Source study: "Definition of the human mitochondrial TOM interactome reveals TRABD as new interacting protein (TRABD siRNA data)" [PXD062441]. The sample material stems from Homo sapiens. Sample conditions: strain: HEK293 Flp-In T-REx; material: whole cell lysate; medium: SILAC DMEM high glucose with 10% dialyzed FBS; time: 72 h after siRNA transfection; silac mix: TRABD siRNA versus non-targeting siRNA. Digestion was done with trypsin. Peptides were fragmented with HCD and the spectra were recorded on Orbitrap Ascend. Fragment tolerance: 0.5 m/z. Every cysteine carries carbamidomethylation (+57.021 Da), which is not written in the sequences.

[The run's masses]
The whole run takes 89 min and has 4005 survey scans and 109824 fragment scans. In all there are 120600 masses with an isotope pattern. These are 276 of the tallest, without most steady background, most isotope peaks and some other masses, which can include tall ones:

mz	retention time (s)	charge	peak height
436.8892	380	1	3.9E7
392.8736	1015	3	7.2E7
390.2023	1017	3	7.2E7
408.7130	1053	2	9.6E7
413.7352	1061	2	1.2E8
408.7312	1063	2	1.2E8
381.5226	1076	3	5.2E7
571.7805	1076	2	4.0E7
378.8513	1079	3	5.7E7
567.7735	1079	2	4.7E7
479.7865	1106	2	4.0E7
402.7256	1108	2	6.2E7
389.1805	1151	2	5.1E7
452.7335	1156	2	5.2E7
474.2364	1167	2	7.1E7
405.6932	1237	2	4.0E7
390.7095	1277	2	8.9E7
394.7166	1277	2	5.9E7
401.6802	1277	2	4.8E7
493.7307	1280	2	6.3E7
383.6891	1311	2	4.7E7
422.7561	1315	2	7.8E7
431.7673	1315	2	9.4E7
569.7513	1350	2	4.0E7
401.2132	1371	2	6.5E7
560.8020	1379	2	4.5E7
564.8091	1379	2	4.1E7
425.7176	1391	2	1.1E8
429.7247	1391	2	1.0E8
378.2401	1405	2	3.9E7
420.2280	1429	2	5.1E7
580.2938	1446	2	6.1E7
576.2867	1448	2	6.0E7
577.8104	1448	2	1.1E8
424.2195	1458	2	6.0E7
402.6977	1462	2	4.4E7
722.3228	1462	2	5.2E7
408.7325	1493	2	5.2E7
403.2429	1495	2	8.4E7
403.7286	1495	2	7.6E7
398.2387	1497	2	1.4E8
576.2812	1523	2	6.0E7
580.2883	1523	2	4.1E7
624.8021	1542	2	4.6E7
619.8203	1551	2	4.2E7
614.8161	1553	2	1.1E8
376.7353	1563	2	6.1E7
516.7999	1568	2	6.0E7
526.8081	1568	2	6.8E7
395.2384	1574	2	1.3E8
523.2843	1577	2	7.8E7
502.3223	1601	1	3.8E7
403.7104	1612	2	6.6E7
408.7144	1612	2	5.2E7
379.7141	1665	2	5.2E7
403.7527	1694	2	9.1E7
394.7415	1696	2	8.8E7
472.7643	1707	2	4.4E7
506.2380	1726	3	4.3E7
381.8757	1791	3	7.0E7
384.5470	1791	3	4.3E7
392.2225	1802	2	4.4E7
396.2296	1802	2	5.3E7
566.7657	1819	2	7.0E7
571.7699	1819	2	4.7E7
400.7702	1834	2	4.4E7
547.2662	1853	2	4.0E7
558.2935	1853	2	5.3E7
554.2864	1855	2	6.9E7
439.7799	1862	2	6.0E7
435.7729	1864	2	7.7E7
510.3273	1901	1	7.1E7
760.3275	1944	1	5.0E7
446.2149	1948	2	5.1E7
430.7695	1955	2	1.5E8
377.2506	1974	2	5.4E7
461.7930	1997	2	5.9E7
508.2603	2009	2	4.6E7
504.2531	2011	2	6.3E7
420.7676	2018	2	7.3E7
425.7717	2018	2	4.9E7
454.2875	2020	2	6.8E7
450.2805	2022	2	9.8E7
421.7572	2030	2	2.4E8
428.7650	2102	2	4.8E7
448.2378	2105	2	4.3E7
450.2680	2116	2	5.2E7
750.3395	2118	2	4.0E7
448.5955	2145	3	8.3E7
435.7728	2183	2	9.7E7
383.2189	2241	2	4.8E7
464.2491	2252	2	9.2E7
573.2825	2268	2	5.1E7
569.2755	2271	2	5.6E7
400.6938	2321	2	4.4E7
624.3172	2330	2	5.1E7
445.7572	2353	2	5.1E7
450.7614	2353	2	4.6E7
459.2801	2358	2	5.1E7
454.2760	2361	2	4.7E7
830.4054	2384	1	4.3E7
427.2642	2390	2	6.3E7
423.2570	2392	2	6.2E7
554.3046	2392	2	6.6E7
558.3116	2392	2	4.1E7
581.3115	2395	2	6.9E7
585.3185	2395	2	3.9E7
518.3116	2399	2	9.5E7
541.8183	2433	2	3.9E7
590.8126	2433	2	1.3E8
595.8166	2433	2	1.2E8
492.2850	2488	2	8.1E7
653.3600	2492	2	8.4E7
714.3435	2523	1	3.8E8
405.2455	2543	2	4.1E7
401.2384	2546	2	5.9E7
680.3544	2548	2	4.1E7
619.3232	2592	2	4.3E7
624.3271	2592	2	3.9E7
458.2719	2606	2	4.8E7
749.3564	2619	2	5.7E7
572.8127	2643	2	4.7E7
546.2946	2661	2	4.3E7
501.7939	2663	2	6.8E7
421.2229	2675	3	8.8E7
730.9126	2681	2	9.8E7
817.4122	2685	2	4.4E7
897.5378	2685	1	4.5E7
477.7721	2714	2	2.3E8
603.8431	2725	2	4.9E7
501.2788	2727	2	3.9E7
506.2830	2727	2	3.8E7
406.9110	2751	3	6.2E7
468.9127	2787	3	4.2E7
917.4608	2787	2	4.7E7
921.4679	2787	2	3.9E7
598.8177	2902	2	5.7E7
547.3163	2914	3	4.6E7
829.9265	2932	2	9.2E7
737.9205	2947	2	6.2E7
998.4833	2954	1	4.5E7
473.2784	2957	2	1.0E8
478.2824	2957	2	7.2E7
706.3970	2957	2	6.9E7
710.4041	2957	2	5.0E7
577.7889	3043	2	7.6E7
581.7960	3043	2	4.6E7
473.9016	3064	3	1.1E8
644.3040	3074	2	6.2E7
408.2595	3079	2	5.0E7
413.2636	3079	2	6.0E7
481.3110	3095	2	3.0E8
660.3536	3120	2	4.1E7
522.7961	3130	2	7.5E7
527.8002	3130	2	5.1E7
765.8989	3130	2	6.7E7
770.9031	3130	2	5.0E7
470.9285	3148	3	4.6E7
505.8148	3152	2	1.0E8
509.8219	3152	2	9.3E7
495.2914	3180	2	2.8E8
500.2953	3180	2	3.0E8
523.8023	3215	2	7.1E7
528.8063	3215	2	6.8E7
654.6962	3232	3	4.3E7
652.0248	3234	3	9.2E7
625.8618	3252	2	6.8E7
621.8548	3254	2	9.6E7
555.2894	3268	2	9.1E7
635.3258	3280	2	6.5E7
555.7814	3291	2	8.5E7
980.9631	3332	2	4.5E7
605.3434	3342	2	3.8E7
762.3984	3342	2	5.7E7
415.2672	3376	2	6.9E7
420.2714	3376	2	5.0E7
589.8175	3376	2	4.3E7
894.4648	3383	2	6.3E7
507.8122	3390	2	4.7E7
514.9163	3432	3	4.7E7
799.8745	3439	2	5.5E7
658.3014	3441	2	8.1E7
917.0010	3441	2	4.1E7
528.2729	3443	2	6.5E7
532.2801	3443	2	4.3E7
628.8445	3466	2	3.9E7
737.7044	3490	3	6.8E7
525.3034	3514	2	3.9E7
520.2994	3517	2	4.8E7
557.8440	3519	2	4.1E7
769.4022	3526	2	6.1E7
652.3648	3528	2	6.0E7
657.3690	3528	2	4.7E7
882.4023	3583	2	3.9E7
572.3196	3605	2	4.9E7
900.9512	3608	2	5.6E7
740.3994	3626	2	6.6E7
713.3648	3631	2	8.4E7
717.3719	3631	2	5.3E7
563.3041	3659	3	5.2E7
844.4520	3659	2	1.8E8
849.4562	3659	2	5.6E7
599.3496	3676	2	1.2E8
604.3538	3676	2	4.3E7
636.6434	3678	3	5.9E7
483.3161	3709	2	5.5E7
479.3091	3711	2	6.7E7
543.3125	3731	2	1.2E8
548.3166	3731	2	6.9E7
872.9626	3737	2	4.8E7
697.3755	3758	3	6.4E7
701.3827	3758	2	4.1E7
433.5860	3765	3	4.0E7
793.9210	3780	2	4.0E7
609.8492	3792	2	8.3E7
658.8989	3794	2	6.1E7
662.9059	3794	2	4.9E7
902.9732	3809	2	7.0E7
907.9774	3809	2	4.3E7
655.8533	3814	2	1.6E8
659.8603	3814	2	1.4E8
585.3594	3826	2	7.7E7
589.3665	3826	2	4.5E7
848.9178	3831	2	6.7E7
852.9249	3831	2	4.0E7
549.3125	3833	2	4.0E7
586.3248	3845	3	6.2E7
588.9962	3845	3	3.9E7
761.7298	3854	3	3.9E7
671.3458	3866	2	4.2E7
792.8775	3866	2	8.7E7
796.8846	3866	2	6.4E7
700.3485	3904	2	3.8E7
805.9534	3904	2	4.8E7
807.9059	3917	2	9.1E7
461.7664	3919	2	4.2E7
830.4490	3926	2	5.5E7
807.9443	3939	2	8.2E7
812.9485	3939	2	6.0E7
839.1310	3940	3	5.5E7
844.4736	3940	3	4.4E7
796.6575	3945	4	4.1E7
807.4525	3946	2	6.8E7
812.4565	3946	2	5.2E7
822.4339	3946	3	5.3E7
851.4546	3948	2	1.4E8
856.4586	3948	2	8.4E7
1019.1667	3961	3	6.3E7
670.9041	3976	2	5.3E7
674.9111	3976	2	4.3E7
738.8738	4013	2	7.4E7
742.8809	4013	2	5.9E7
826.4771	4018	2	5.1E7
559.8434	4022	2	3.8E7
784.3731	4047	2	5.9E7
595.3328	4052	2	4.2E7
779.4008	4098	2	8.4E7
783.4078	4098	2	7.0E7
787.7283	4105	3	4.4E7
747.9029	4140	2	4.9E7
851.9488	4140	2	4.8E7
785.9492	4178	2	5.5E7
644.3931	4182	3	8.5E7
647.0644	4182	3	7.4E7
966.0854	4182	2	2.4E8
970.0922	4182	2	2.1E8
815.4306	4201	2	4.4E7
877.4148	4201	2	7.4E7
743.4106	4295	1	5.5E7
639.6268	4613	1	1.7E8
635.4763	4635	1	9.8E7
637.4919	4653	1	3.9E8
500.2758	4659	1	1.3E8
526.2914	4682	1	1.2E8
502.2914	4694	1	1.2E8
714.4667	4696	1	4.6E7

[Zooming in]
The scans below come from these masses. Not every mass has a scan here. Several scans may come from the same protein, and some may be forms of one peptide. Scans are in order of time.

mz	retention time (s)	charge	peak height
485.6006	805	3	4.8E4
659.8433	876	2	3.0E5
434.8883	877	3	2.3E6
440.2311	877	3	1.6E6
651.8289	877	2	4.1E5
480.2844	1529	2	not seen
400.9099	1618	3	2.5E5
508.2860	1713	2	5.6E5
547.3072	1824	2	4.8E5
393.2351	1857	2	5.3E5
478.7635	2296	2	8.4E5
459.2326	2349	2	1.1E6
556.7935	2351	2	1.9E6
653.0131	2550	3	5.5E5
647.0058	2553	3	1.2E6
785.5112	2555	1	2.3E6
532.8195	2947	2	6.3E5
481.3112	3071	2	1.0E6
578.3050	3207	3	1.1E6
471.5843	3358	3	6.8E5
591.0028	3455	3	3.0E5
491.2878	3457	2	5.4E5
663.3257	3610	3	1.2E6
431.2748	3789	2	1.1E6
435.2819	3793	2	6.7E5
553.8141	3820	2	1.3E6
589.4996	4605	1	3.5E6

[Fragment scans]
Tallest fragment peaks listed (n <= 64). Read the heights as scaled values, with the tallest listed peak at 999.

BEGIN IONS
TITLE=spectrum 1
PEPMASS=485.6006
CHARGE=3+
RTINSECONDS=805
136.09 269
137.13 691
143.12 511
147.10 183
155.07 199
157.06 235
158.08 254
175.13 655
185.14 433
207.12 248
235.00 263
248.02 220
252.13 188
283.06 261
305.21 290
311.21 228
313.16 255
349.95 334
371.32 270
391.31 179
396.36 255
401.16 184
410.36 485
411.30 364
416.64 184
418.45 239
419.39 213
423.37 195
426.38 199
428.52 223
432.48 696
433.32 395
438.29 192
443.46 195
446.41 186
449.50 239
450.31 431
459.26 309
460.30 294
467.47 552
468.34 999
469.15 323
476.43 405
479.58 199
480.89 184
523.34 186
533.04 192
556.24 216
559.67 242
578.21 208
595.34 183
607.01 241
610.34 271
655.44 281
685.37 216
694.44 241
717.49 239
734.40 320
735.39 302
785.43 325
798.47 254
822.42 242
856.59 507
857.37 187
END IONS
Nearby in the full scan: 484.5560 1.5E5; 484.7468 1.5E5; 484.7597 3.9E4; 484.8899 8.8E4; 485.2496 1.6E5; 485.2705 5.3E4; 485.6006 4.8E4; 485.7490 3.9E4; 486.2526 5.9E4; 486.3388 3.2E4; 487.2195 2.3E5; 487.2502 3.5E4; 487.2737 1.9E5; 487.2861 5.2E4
Peaks accounted for: no ion series assigned
Call: none found

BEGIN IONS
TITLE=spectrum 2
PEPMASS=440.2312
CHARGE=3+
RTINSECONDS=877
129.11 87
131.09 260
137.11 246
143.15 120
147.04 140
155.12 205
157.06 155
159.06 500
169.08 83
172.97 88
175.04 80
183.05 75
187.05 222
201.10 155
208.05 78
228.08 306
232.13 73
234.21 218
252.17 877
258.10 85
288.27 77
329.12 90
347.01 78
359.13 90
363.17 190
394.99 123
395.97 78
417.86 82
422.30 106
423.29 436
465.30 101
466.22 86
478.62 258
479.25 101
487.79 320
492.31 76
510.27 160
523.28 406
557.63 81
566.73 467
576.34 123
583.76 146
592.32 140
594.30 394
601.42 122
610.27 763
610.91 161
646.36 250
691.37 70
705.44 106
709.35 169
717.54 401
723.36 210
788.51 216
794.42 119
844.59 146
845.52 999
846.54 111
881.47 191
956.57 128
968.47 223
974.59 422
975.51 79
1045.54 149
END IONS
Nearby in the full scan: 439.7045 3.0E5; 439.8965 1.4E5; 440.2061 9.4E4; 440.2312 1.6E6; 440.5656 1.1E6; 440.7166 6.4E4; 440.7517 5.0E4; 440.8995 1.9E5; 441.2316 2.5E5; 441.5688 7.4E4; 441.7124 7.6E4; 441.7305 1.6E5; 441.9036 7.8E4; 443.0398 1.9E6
Peaks accounted for:
m/z 137.11: y1-H2O
m/z 155.12: y1
m/z 159.06: a2
m/z 169.08: b2-H2O
m/z 187.05: b2
m/z 234.21: y2-H2O
m/z 252.17: y2
m/z 359.13: y6^2+
m/z 394.99: y7^2+
m/z 423.29: y8^2+
m/z 487.79: y9^2+
m/z 492.31: y4-H2O
m/z 510.27: y4
m/z 523.28: y10^2+
m/z 566.73: y11^2+
m/z 610.27: y12^2+
m/z 646.36: y5
m/z 717.54: y6
m/z 788.51: y7
m/z 845.52: y8
m/z 846.54: y8 13C
m/z 974.59: y9
m/z 975.51: y9 13C
m/z 1045.54: y10
Call: VSSAEGAAK(+8)EEPK(+8) [firm, 99%]

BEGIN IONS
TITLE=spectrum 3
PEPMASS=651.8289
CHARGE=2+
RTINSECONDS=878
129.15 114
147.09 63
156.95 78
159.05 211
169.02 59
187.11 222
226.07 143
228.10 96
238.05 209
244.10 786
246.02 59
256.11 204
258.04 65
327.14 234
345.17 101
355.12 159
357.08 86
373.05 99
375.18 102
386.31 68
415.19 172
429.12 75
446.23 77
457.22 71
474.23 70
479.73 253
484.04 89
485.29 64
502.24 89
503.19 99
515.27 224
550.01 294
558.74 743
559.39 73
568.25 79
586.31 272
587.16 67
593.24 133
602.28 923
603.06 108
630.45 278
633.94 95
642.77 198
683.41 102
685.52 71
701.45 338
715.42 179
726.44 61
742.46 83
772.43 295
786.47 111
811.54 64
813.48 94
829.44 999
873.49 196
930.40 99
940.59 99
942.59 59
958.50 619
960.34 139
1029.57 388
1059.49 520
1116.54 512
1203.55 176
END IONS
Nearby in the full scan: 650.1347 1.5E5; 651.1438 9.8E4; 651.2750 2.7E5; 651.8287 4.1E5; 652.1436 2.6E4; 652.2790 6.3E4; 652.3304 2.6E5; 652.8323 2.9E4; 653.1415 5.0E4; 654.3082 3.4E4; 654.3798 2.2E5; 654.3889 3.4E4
Compared with scan 2, the neutral mass is about 16.03 Da lighter. Shared peaks include that scan's b2. Moved by the same mass, divided by the ion's charge: that scan's y5 to 630.45, y6 to 701.45, y7 to 772.43, y8 to 829.44, y8^2+ to 415.19.
Peaks accounted for:
m/z 129.15: y1-H2O
m/z 147.09: y1
m/z 159.05: a2
m/z 169.02: b2-H2O
m/z 187.11: b2
m/z 226.07: y2-H2O
m/z 244.10: y2
m/z 246.02: a3
m/z 256.11: b3-H2O
m/z 327.14: b4-H2O
m/z 345.17: b4
m/z 355.12: y3-H2O
m/z 415.19: y8^2+
m/z 446.23: a5
m/z 474.23: b5
m/z 479.73: y9^2+
m/z 502.24: y4
m/z 515.27: y10^2+
m/z 558.74: y11^2+
m/z 602.28: b7
m/z 630.45: y5
m/z 642.77: precursor-H2O^2+
m/z 683.41: y6-H2O
m/z 701.45: y6
m/z 772.43: y7
m/z 811.54: y8-H2O
m/z 829.44: y8
m/z 930.40: b10
m/z 958.50: y9
m/z 1029.57: y10
m/z 1059.49: b11
m/z 1116.54: y11
m/z 1203.55: y12
Call: VSSAEGAAKEEPK [firm, 99%]

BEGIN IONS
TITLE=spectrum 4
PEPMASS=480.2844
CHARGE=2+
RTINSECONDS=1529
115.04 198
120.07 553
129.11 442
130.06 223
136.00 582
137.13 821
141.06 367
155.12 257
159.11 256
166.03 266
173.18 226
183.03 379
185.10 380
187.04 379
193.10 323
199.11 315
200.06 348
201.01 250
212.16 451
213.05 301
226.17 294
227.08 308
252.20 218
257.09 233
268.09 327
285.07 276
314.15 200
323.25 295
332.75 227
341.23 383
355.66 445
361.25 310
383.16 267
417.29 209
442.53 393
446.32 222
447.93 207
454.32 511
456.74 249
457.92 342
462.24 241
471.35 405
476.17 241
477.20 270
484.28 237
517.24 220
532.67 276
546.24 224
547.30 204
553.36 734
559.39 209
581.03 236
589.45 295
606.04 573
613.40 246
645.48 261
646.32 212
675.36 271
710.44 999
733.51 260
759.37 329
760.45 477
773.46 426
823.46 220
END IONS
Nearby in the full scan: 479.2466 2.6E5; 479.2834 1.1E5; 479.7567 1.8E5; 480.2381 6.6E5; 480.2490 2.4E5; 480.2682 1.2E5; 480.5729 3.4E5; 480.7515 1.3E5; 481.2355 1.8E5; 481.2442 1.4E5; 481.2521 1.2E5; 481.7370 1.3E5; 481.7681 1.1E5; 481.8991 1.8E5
Peaks accounted for:
m/z 185.10: y1
m/z 471.35: precursor-H2O^2+
m/z 476.17: b4
m/z 484.28: y4
m/z 613.40: y5
m/z 710.44: y6
m/z 823.46: y7
Call: K(+8)LPEELGR(+10) [good, 90%]

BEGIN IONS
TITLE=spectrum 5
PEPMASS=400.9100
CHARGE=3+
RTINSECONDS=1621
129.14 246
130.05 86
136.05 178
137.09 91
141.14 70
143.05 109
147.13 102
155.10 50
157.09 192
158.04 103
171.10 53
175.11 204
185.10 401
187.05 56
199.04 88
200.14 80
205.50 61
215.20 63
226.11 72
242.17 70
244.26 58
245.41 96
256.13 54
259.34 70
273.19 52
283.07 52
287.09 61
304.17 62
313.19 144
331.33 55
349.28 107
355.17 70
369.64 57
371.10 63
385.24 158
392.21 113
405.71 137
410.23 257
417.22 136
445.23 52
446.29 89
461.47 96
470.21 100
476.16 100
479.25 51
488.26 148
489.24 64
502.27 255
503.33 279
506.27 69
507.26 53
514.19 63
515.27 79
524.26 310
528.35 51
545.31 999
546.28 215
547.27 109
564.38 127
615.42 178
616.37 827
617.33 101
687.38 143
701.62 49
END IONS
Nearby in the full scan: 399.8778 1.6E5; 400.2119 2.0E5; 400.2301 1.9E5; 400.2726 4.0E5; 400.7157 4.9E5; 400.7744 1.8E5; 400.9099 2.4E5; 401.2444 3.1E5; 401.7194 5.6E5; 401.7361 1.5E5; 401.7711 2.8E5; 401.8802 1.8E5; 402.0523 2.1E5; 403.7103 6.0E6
Peaks accounted for:
m/z 157.09: y3^2+
m/z 175.11: b3^2+
m/z 185.10: y1
m/z 256.13: y2
m/z 313.19: y3
m/z 349.28: b3
m/z 369.64: y7^2+
m/z 392.21: y4-H2O
m/z 410.23: y4
m/z 446.29: b4-NH3
m/z 524.26: y5
m/z 564.38: b5
Call: K(+8)LVNTINPGAR(+10) [firm, 99%]

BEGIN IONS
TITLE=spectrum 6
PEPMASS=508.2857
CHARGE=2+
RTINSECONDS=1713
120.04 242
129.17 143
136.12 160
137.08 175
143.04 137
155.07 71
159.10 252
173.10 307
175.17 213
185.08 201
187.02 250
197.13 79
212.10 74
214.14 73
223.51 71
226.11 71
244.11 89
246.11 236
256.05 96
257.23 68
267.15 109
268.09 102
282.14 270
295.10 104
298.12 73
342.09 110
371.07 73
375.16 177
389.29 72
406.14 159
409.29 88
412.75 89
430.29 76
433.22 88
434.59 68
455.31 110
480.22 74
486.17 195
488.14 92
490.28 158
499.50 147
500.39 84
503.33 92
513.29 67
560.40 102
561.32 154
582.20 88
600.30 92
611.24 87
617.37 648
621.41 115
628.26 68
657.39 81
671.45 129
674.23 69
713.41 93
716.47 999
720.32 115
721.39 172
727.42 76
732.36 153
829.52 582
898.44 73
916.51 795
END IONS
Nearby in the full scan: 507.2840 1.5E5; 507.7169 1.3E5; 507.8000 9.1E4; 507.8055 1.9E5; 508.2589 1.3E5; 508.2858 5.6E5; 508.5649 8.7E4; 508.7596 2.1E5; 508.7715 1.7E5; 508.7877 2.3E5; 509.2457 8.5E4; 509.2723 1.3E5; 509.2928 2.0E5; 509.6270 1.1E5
Peaks accounted for:
m/z 136.12: imm(Y)
m/z 137.08: y1-H2O
m/z 155.07: y1
m/z 159.10: a2
m/z 187.02: b2
m/z 212.10: y2
m/z 282.14: b3-H2O
m/z 375.16: y3
m/z 499.50: precursor-H2O^2+
m/z 503.33: y4
m/z 513.29: b5
m/z 600.30: y5-NH3
m/z 617.37: y5
m/z 716.47: y6
m/z 829.52: y7
m/z 898.44: y8-H2O
m/z 916.51: y8
Call: VSIVNQYGK(+8) [firm, 99%]

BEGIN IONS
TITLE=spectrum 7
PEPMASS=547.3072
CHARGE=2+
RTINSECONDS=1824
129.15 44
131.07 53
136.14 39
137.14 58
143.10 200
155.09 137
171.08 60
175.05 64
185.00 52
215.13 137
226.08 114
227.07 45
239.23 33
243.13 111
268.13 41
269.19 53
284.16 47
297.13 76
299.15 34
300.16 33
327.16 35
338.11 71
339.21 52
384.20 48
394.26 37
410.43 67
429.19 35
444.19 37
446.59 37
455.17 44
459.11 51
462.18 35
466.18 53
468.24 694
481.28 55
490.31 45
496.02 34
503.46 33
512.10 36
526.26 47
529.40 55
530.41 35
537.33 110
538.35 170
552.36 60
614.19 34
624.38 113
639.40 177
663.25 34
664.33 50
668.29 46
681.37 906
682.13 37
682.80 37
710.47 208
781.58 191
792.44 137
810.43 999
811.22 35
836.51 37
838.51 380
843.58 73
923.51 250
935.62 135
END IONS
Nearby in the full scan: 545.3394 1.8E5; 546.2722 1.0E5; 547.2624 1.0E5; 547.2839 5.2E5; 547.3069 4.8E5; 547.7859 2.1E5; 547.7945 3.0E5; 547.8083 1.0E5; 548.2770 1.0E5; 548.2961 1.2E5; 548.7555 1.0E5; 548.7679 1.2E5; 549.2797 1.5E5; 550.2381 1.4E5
Peaks accounted for:
m/z 131.07: a2
m/z 137.14: y1-H2O
m/z 155.09: y1
m/z 384.20: b5
m/z 410.43: y4
m/z 455.17: b6
m/z 468.24: y11^2+
m/z 481.28: y5
m/z 538.35: precursor-H2O^2+
m/z 552.36: y6
m/z 639.40: y7
m/z 710.47: y8
m/z 781.58: y9
m/z 838.51: y10
m/z 935.62: y11
Call: SAPGAASAAAALK(+8) [firm, 99%]

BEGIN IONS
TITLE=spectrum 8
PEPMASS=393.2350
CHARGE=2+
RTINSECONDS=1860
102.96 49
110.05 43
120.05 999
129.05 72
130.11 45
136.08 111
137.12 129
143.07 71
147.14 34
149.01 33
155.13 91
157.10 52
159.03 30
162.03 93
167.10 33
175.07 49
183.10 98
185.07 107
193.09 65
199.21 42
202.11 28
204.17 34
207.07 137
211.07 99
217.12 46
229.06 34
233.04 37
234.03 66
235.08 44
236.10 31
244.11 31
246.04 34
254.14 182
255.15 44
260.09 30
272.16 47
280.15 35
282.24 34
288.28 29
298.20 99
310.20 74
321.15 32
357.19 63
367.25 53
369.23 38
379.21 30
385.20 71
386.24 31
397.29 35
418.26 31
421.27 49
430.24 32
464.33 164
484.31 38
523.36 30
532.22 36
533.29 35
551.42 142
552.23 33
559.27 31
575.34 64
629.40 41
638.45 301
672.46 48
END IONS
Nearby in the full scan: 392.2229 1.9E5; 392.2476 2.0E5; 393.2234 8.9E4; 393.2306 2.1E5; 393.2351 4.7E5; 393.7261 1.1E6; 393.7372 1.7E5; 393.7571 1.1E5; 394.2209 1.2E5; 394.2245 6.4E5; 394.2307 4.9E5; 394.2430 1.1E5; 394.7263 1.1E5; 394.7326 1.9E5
Peaks accounted for:
m/z 137.12: y1-H2O
m/z 155.13: y1
m/z 207.07: a2
m/z 217.12: b2-H2O
m/z 254.14: y2
m/z 367.25: y3
m/z 464.33: y4
m/z 532.22: b5
m/z 551.42: y5
m/z 552.23: y5 13C
m/z 638.45: y6
Call: FSSPIVK(+8) [firm, 99%]

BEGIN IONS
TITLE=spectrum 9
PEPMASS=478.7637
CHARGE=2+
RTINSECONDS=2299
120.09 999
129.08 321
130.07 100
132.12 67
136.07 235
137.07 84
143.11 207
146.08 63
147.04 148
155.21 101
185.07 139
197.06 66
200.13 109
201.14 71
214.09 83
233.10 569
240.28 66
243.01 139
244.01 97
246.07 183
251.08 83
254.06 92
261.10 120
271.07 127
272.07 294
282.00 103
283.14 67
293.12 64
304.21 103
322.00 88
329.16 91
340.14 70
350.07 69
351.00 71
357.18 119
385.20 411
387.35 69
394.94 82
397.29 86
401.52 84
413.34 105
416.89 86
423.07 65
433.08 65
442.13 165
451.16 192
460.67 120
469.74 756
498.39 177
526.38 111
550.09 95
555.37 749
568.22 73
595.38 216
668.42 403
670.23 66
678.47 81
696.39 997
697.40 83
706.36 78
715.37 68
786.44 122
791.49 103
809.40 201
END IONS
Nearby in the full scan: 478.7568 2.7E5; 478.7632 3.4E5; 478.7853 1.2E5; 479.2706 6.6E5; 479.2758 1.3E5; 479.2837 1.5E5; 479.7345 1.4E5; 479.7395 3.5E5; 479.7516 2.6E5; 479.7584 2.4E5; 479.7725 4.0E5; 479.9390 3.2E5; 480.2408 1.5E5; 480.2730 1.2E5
Peaks accounted for:
m/z 185.07: y1
m/z 261.10: a2
m/z 271.07: b2-H2O
m/z 272.07: b2-NH3 or y2
m/z 385.20: y3
m/z 442.13: b4-NH3
m/z 469.74: precursor-H2O^2+
m/z 498.39: y4
m/z 555.37: y5
m/z 668.42: y6
Call: QCLGLLSR(+10) [firm, 99%]

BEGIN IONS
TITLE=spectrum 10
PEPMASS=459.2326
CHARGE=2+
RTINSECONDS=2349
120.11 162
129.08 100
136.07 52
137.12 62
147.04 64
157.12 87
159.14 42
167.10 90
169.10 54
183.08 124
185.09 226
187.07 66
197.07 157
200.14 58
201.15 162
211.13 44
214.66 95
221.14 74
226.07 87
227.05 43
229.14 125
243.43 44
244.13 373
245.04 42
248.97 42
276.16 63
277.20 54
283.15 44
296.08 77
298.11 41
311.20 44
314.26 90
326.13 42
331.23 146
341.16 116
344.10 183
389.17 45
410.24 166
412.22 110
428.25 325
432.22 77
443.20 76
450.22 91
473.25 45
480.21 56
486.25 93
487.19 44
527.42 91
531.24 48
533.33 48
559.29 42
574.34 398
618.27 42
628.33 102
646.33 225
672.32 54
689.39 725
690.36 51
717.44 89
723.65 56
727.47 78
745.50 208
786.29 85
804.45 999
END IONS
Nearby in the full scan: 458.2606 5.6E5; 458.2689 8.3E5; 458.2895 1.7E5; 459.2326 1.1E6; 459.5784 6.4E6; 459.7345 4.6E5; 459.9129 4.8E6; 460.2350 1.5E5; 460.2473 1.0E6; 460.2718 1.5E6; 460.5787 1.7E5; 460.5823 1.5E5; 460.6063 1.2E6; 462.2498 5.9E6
Peaks accounted for:
m/z 120.11: imm(F)
m/z 167.10: y1-H2O
m/z 185.09: y1
m/z 201.15: a2
m/z 211.13: b2-H2O
m/z 229.14: b2
m/z 296.08: y2-H2O
m/z 314.26: y2
m/z 326.13: b3-H2O
m/z 344.10: b3
m/z 443.20: y3-H2O
m/z 450.22: precursor-H2O^2+
m/z 574.34: y4
m/z 672.32: y5-NH3
m/z 689.39: y5
m/z 690.36: y5 13C
m/z 804.45: y6
Call: IDDIFER(+10) [firm, 99%]

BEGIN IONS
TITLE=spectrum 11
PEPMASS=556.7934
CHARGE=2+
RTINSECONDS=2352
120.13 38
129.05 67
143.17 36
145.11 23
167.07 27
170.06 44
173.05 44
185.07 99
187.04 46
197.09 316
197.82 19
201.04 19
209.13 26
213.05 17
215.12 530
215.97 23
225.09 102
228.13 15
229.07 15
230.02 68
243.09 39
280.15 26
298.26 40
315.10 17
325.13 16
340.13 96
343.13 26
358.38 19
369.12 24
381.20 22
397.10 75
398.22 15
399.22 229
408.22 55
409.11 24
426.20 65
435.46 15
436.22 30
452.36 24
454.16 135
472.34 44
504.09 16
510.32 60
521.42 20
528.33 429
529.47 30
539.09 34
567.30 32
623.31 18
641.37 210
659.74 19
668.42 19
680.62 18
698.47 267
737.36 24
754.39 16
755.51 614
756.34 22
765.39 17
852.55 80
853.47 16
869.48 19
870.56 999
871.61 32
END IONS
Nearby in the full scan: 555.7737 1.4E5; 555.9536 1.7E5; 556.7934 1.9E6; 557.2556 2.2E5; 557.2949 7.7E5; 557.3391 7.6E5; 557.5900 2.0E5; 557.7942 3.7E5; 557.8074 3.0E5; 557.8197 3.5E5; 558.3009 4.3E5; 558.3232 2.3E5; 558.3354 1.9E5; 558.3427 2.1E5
Peaks accounted for:
m/z 167.07: y1-H2O
m/z 185.07: y1
m/z 215.12: a2
m/z 225.09: b2-H2O
m/z 243.09: b2
m/z 280.15: y2-H2O
m/z 298.26: y2
m/z 340.13: b3-H2O
m/z 381.20: y3-H2O
m/z 397.10: b4-H2O
m/z 398.22: b4-H2O 13C
m/z 399.22: y3
m/z 454.16: b5-H2O
m/z 472.34: b5
m/z 510.32: y4-H2O
m/z 528.33: y4
m/z 529.47: y4 13C
m/z 567.30: b6-H2O
m/z 641.37: y5
m/z 698.47: y6
m/z 737.36: y7-H2O
m/z 755.51: y7
m/z 756.34: y7 13C
m/z 852.55: y8-H2O
m/z 870.56: y8
m/z 871.61: y8 13C
Call: EIDGGLETLR(+10) [firm, 99%]

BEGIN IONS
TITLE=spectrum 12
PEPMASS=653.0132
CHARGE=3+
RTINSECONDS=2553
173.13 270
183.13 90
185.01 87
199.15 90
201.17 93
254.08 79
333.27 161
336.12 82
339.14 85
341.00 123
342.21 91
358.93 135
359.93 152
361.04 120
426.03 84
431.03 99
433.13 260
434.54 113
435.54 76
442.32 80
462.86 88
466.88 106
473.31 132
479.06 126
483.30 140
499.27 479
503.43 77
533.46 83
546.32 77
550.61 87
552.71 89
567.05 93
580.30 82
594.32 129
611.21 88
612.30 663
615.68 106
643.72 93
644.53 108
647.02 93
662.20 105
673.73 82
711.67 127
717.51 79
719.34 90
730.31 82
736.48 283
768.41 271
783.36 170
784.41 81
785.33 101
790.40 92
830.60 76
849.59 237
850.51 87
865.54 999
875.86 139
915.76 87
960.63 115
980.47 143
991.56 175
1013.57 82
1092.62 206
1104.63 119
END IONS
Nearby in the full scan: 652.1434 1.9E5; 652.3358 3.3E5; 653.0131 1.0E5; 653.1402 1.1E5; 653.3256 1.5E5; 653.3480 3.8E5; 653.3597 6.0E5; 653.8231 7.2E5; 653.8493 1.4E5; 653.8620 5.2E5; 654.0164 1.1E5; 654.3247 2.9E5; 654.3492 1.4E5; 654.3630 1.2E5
Peaks accounted for:
m/z 333.27: b3
m/z 442.32: y3
m/z 499.27: y4
m/z 503.43: b5-H2O
m/z 612.30: y5
m/z 673.73: b13^2+
m/z 719.34: y13^2+ or b7-NH3
m/z 736.48: b7
m/z 768.41: y7
m/z 849.59: b8
m/z 850.51: b8 13C
m/z 865.54: y8
m/z 980.47: y9
m/z 1092.62: b10
Call: K(+8)PVSTTNLQDPGVLGCPR(+10) [firm, 99%]

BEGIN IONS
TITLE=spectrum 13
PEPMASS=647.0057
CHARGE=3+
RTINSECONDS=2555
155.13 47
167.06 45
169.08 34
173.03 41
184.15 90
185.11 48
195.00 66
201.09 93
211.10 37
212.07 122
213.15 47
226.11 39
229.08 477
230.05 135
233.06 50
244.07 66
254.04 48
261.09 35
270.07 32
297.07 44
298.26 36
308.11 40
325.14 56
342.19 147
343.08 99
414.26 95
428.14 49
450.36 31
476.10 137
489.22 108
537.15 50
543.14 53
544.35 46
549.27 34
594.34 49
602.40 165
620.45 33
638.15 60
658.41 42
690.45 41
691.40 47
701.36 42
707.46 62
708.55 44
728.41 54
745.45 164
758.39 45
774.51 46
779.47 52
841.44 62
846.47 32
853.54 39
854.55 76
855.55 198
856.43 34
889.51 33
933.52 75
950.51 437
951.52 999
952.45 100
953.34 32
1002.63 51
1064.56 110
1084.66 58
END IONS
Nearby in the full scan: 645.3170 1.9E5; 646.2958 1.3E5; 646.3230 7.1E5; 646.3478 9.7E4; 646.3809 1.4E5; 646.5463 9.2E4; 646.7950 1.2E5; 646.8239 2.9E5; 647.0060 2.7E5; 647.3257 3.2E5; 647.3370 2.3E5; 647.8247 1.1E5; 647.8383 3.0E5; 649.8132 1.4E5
Peaks accounted for:
m/z 414.26: y3-H2O
m/z 489.22: y4
m/z 602.40: y5
m/z 701.36: y6
m/z 728.41: b7
m/z 745.45: b15-H2O^2+
m/z 758.39: y7
m/z 855.55: y8
m/z 856.43: y8 13C
m/z 951.52: b9-H2O
m/z 952.45: b9-H2O 13C
m/z 1084.66: b10
Call: KPVSTTNLQDPGVLGCPR [firm, 98%]

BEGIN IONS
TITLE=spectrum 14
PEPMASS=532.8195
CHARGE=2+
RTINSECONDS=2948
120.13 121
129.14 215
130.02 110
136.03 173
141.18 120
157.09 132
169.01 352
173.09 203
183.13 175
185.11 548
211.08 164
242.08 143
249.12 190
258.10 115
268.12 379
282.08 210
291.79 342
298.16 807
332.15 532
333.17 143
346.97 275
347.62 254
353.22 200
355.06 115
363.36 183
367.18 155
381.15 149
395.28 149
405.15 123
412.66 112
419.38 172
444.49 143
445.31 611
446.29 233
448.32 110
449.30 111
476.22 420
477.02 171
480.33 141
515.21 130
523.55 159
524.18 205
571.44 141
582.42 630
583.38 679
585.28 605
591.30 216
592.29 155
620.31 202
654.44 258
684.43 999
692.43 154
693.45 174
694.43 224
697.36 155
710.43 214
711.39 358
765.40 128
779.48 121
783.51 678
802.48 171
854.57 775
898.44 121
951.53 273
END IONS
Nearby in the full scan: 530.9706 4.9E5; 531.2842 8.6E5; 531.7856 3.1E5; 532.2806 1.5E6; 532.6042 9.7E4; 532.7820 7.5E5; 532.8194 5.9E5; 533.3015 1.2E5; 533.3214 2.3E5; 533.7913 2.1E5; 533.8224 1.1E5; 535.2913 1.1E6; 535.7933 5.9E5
Peaks accounted for:
m/z 183.13: a2
m/z 185.11: y1
m/z 211.08: b2
m/z 282.08: b3
m/z 298.16: y2
m/z 353.22: a4
m/z 381.15: b4
m/z 476.22: y9^2+
m/z 480.33: b5
m/z 585.28: y5
m/z 684.43: y6
m/z 765.40: y7-H2O
m/z 783.51: y7
m/z 854.57: y8
m/z 951.53: y9
Call: LPAVVTADLR(+10) [firm, 99%]

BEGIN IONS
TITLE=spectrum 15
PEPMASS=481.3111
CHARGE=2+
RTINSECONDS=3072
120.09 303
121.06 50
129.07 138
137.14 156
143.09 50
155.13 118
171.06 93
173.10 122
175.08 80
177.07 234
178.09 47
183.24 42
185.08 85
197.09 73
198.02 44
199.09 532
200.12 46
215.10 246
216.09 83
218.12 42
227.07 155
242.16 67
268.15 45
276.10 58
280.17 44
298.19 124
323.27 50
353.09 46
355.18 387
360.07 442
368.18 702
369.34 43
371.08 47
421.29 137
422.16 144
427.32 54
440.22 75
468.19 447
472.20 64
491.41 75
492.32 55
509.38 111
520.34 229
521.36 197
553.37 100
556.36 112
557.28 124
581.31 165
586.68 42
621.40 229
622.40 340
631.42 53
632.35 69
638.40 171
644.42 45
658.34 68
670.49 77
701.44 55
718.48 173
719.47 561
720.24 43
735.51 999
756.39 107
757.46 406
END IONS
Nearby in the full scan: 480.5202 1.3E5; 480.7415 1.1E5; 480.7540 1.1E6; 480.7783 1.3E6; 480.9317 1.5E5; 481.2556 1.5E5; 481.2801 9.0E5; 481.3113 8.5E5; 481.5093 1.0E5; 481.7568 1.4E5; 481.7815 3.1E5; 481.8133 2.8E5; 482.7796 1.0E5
Peaks accounted for:
m/z 137.14: y1-H2O
m/z 155.13: y1
m/z 199.09: a2
m/z 227.07: b2
m/z 268.15: y2
m/z 368.18: y6^2+
m/z 509.38: y4
m/z 581.31: b5
m/z 621.40: y5-NH3
m/z 638.40: y5
m/z 718.48: y6-NH3
m/z 735.51: y6
Call: LLPEQLIK(+8) [firm, 98%]

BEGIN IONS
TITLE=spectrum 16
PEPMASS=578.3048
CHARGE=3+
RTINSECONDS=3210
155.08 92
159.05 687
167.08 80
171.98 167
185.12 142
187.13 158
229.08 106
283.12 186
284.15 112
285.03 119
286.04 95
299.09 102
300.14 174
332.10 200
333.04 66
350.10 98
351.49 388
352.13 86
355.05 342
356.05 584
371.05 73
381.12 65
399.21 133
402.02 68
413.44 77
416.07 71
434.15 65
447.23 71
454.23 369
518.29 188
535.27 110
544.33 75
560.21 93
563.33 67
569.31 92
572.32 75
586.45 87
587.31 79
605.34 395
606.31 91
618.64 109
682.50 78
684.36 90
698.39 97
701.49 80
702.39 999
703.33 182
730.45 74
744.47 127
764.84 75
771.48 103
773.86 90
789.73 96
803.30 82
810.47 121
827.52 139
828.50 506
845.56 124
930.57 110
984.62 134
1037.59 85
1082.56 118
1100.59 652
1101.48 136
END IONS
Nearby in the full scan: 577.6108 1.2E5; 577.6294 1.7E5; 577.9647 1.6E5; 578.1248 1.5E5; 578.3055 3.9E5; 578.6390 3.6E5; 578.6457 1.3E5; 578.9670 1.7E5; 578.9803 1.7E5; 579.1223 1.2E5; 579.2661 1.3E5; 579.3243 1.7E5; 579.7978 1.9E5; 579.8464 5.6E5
Peaks accounted for:
m/z 159.05: a2
m/z 185.12: y1
m/z 187.13: b2
m/z 332.10: y2 or b3-H2O
m/z 350.10: b3
m/z 518.29: y4
m/z 572.32: precursor-H2O^3+
m/z 605.34: y5
m/z 606.31: y5 13C
m/z 684.36: y6-H2O
m/z 701.49: b13^2+
m/z 702.39: y6
m/z 703.33: y6 13C
m/z 730.45: b6
m/z 764.84: y13-H2O^2+
m/z 773.86: y13^2+
m/z 803.30: y7
m/z 930.57: b8
m/z 1082.56: y10-H2O
m/z 1100.59: y10
m/z 1101.48: y10 13C
Call: SVYFK(+8)PSLTPSGEFR(+10) [firm, 99%]

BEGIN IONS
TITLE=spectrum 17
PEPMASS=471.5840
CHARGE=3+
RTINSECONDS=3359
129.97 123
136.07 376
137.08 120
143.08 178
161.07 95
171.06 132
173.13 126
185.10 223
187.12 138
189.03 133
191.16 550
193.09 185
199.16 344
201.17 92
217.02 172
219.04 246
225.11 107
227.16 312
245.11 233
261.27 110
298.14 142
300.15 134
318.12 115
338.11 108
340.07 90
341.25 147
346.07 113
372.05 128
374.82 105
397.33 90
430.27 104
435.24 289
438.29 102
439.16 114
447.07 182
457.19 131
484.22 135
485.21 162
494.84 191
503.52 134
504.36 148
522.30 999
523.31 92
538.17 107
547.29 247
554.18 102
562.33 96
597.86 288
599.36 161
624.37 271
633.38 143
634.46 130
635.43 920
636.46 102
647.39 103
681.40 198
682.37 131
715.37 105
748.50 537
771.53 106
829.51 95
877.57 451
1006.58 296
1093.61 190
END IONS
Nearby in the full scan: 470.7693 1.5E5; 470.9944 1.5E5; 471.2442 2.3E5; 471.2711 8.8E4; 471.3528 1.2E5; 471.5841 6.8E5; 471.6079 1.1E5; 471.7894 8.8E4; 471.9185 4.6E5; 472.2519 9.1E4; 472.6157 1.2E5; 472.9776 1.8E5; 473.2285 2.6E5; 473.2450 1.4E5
Peaks accounted for:
m/z 185.10: y1
m/z 191.16: a2
m/z 201.17: b2-H2O
m/z 219.04: b2
m/z 298.14: y2
m/z 374.82: y6^2+
m/z 435.24: y3
m/z 522.30: y4
m/z 523.31: y4 13C
m/z 547.29: y9^2+
m/z 597.86: y10^2+
m/z 633.38: y11^2+
m/z 635.43: y5
m/z 636.46: y5 13C
m/z 748.50: y6
m/z 877.57: y7
m/z 1006.58: y8
m/z 1093.61: y9
Call: FATSEELLSHLR(+10) [firm, 99%]

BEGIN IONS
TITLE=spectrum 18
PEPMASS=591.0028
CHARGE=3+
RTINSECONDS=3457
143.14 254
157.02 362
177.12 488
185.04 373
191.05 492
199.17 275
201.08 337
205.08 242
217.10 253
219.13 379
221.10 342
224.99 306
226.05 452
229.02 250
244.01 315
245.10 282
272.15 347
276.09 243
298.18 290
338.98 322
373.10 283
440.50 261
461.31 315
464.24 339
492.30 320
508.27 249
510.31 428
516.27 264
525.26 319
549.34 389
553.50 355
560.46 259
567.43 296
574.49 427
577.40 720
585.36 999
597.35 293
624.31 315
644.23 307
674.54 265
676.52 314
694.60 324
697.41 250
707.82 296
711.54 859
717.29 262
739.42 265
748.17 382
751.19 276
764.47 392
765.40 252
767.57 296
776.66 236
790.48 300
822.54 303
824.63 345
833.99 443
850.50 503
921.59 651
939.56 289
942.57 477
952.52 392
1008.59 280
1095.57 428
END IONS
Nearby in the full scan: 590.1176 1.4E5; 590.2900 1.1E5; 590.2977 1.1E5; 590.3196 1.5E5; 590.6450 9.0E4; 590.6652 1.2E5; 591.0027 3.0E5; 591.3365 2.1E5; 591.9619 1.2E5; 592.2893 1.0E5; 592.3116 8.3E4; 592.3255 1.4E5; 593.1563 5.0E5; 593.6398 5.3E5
Peaks accounted for:
m/z 185.04: y1
m/z 338.98: b6^2+
m/z 461.31: y8^2+
m/z 464.24: b4
m/z 510.31: y4
m/z 560.46: b5-NH3
m/z 577.40: b5
m/z 585.36: precursor-H2O^3+
m/z 597.35: y5
m/z 676.52: b6
m/z 711.54: y6
m/z 824.63: y7
m/z 850.50: b8
m/z 921.59: y8
m/z 1008.59: y9
m/z 1095.57: y10
Call: R(+10)IPSIVSSPLNSPLDR(+10) [firm, 99%]

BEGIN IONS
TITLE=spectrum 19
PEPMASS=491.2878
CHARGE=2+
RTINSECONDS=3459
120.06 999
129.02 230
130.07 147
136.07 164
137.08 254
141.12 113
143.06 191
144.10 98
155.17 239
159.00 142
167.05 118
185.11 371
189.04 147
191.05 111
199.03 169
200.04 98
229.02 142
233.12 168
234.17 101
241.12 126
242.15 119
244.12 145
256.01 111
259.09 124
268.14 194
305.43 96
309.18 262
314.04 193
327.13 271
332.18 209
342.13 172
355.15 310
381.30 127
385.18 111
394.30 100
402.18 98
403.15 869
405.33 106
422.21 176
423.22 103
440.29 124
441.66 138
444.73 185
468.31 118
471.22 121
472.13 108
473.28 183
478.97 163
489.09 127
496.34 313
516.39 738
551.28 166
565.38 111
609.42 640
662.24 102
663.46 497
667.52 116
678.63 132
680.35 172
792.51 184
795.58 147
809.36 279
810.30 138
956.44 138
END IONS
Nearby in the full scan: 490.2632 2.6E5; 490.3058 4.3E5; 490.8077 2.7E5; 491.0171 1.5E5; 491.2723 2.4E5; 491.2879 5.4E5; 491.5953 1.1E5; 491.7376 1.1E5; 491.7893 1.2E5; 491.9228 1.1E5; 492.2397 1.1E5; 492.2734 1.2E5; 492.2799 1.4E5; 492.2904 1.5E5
Peaks accounted for:
m/z 137.08: y1-H2O
m/z 155.17: y1
m/z 159.00: a2
m/z 256.01: b3-H2O
m/z 268.14: y2
m/z 305.43: y5^2+
m/z 355.15: b4-H2O or y6^2+
m/z 381.30: y3
m/z 468.31: b5-H2O
m/z 496.34: y4
m/z 609.42: y5
m/z 795.58: y7
m/z 809.36: b8-H2O
m/z 810.30: b8-H2O 13C
Call: EGSVLDILK(+8) [firm, 99%]

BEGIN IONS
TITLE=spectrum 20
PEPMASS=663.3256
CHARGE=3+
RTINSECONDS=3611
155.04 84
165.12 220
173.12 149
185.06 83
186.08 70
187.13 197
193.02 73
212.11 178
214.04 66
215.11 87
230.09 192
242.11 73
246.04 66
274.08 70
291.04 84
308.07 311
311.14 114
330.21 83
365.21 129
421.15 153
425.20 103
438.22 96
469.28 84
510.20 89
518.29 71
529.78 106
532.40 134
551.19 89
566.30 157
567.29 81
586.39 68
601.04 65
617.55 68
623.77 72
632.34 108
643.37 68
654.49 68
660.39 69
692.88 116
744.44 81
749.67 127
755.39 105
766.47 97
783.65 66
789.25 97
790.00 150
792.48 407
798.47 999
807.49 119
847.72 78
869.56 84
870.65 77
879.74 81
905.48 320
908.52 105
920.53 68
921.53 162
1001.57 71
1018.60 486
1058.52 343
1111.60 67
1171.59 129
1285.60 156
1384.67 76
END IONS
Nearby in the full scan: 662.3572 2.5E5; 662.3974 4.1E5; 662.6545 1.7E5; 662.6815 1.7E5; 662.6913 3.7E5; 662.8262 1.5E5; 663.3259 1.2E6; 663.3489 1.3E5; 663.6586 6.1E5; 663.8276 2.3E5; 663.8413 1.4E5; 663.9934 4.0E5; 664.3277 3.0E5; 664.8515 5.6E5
Peaks accounted for:
m/z 155.04: b2-H2O
m/z 173.12: b2
m/z 185.06: y1
m/z 212.11: b3-H2O
m/z 230.09: b3
m/z 365.21: a4
m/z 529.78: y8^2+
m/z 660.39: y5
m/z 692.88: y11^2+
m/z 798.47: y13^2+
m/z 807.49: y6
m/z 908.52: y15^2+
m/z 921.53: y7
m/z 1058.52: y8
m/z 1171.59: y9
m/z 1285.60: y10
m/z 1384.67: y11
Call: TAGYPNVNIHNFTTSWR(+10) [firm, 99%]

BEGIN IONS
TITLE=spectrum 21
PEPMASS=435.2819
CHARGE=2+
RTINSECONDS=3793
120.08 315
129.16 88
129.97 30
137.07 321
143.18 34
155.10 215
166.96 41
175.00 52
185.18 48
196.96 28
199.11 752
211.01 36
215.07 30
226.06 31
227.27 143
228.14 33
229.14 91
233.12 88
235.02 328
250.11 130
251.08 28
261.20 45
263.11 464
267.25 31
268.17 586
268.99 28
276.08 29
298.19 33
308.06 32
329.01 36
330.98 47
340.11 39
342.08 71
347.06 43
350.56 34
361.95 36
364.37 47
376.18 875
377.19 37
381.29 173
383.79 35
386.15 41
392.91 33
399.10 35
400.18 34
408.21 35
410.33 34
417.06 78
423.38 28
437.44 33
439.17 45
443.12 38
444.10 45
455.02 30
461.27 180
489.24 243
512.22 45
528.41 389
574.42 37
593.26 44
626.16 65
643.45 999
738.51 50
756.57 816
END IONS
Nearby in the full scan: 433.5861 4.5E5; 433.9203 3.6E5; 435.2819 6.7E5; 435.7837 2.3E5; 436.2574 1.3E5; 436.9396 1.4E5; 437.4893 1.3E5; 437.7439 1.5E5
Peaks accounted for:
m/z 120.08: imm(F)
m/z 137.07: y1-H2O
m/z 155.10: y1
m/z 199.11: a2
m/z 227.27: b2
m/z 250.11: y2-H2O
m/z 268.17: y2
m/z 381.29: y3
m/z 461.27: a4
m/z 489.24: b4
m/z 528.41: y4
m/z 643.45: y5
m/z 738.51: y6-H2O
m/z 756.57: y6
Call: LLDFILK(+8) [firm, 98%]

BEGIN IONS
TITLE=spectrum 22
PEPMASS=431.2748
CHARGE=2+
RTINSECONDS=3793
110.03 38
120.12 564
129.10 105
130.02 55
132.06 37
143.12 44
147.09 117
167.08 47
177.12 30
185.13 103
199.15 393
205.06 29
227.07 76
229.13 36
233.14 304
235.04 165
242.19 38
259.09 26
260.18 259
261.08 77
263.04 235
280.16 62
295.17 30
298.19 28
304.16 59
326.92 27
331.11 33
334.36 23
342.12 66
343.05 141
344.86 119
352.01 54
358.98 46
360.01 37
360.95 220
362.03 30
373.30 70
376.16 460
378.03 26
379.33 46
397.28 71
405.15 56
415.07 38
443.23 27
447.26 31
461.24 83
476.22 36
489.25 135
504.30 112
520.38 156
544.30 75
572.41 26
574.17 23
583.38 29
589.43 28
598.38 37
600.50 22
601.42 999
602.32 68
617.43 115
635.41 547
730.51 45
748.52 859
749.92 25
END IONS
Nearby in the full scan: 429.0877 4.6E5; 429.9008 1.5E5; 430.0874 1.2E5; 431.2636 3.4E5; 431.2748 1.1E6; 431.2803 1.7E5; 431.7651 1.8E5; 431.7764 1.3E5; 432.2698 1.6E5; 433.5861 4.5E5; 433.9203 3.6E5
Relative to scan 21, this peptide measures about 8.01 Da lighter. Shared peaks include scan 21's b2 and b4. Moved by the same mass: that scan's y1 to 147.09, y2 to 260.18, y3 to 373.30, y4 to 520.38, y5 to 635.41.
Peaks accounted for:
m/z 120.12: imm(F)
m/z 129.10: y1-H2O
m/z 147.09: y1
m/z 199.15: a2
m/z 227.07: b2
m/z 242.19: y2-H2O
m/z 260.18: y2
m/z 342.12: b3
m/z 373.30: y3
m/z 461.24: a4
m/z 489.25: b4
m/z 520.38: y4
m/z 617.43: y5-H2O
m/z 635.41: y5
m/z 730.51: y6-H2O
m/z 748.52: y6
Call: LLDFILK [firm, 98%]

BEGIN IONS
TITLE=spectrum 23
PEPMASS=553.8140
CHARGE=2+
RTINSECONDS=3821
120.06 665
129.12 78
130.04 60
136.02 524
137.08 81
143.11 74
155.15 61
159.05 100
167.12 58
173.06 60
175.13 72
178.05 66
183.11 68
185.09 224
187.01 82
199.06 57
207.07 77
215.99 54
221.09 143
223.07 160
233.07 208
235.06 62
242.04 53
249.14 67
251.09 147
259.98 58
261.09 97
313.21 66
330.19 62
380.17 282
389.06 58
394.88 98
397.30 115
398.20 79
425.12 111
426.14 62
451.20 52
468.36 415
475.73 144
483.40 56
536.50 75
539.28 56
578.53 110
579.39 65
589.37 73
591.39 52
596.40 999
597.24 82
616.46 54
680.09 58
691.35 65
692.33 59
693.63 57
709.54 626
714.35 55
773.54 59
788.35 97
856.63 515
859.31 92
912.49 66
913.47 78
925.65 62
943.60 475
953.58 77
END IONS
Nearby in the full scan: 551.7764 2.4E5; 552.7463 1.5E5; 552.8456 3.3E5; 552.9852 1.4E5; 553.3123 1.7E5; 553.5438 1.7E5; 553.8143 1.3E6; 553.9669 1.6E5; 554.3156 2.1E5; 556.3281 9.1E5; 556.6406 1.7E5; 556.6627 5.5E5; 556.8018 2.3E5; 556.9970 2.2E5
Peaks accounted for:
m/z 120.06: imm(F)
m/z 167.12: y1-H2O
m/z 185.09: y1
m/z 223.07: a2
m/z 233.07: b2-H2O
m/z 251.09: b2
m/z 380.17: b3-H2O
m/z 397.30: y3
m/z 398.20: b3
m/z 468.36: y4
m/z 596.40: y5
m/z 597.24: y5 13C
m/z 709.54: y6
m/z 856.63: y7
m/z 925.65: y8-H2O
m/z 943.60: y8
Call: YSFIQALVR(+10) [firm, 99%]

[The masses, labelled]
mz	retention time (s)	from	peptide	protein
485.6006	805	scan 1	unknown	-
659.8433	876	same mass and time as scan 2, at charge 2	VSSAEGAAK(+8)EEPK(+8)	HMGN1
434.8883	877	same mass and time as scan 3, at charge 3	VSSAEGAAKEEPK	HMGN1
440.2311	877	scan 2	VSSAEGAAK(+8)EEPK(+8)	HMGN1
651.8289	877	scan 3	VSSAEGAAKEEPK	HMGN1
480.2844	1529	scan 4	K(+8)LPEELGR(+10)	SPTBN1
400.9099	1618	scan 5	K(+8)LVNTINPGAR(+10)	UPF1
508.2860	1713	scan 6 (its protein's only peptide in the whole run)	VSIVNQYGK(+8)	REXO4 (rests on one peptide)
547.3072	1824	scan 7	SAPGAASAAAALK(+8)	ZNF703
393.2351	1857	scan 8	FSSPIVK(+8)	NUP153
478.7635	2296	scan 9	QCLGLLSR(+10)	NUP205
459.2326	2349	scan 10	IDDIFER(+10)	SPTBN1
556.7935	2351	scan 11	EIDGGLETLR(+10)	ETFB
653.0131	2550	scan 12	K(+8)PVSTTNLQDPGVLGCPR(+10)	NUP205
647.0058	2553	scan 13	KPVSTTNLQDPGVLGCPR	NUP205
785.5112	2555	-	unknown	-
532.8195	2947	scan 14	LPAVVTADLR(+10)	ETFB
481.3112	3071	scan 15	LLPEQLIK(+8)	NUP205 (or a close relative)
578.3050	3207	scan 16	SVYFK(+8)PSLTPSGEFR(+10)	NUP153
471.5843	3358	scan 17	FATSEELLSHLR(+10)	ZNF703 (or a close relative)
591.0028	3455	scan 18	R(+10)IPSIVSSPLNSPLDR(+10)	NUP153
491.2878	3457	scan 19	EGSVLDILK(+8)	NUP153
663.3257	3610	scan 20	TAGYPNVNIHNFTTSWR(+10)	SPTBN1
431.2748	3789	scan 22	LLDFILK	NUP205 (or a close relative)
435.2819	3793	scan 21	LLDFILK(+8)	NUP205 (or a close relative)
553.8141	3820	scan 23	YSFIQALVR(+10)	NUP205
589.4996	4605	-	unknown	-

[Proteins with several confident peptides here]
- Scans 4, 10 and 20: 3 peptides of Spectrin beta chain, non-erythrocytic 1 (SPTBN1, Q01082). These scans cover residues 187-203, 1541-1547 and 1827-1834 of its 2364 residues.
- Scans 7 and 17: 2 peptides of Zinc finger protein 703 (ZNF703, Q9H7S9). These scans cover residues 129-141 and 471-482 of its 590 residues. 1 of the peptides could also come from a close relative.
- Scans 8, 16, 18 and 19: 4 peptides of Nuclear pore complex protein Nup153 (NUP153, P49790). These scans cover residues 327-342, 380-394, 527-533 and 605-613 of its 1475 residues.
- Scans 9, 12, 13, 15, 21, 22 and 23: 5 peptides of Nuclear pore complex protein Nup205 (NUP205, Q92621). These scans cover residues 85-92, 1013-1030, 1403-1409, 1714-1721 and 1993-2001 of its 2012 residues. 2 of the peptides could also come from a close relative.
- Scans 11 and 14: 2 peptides of Electron transfer flavoprotein subunit beta (ETFB, P38117). These scans cover residues 165-174 and 177-186 of its 255 residues.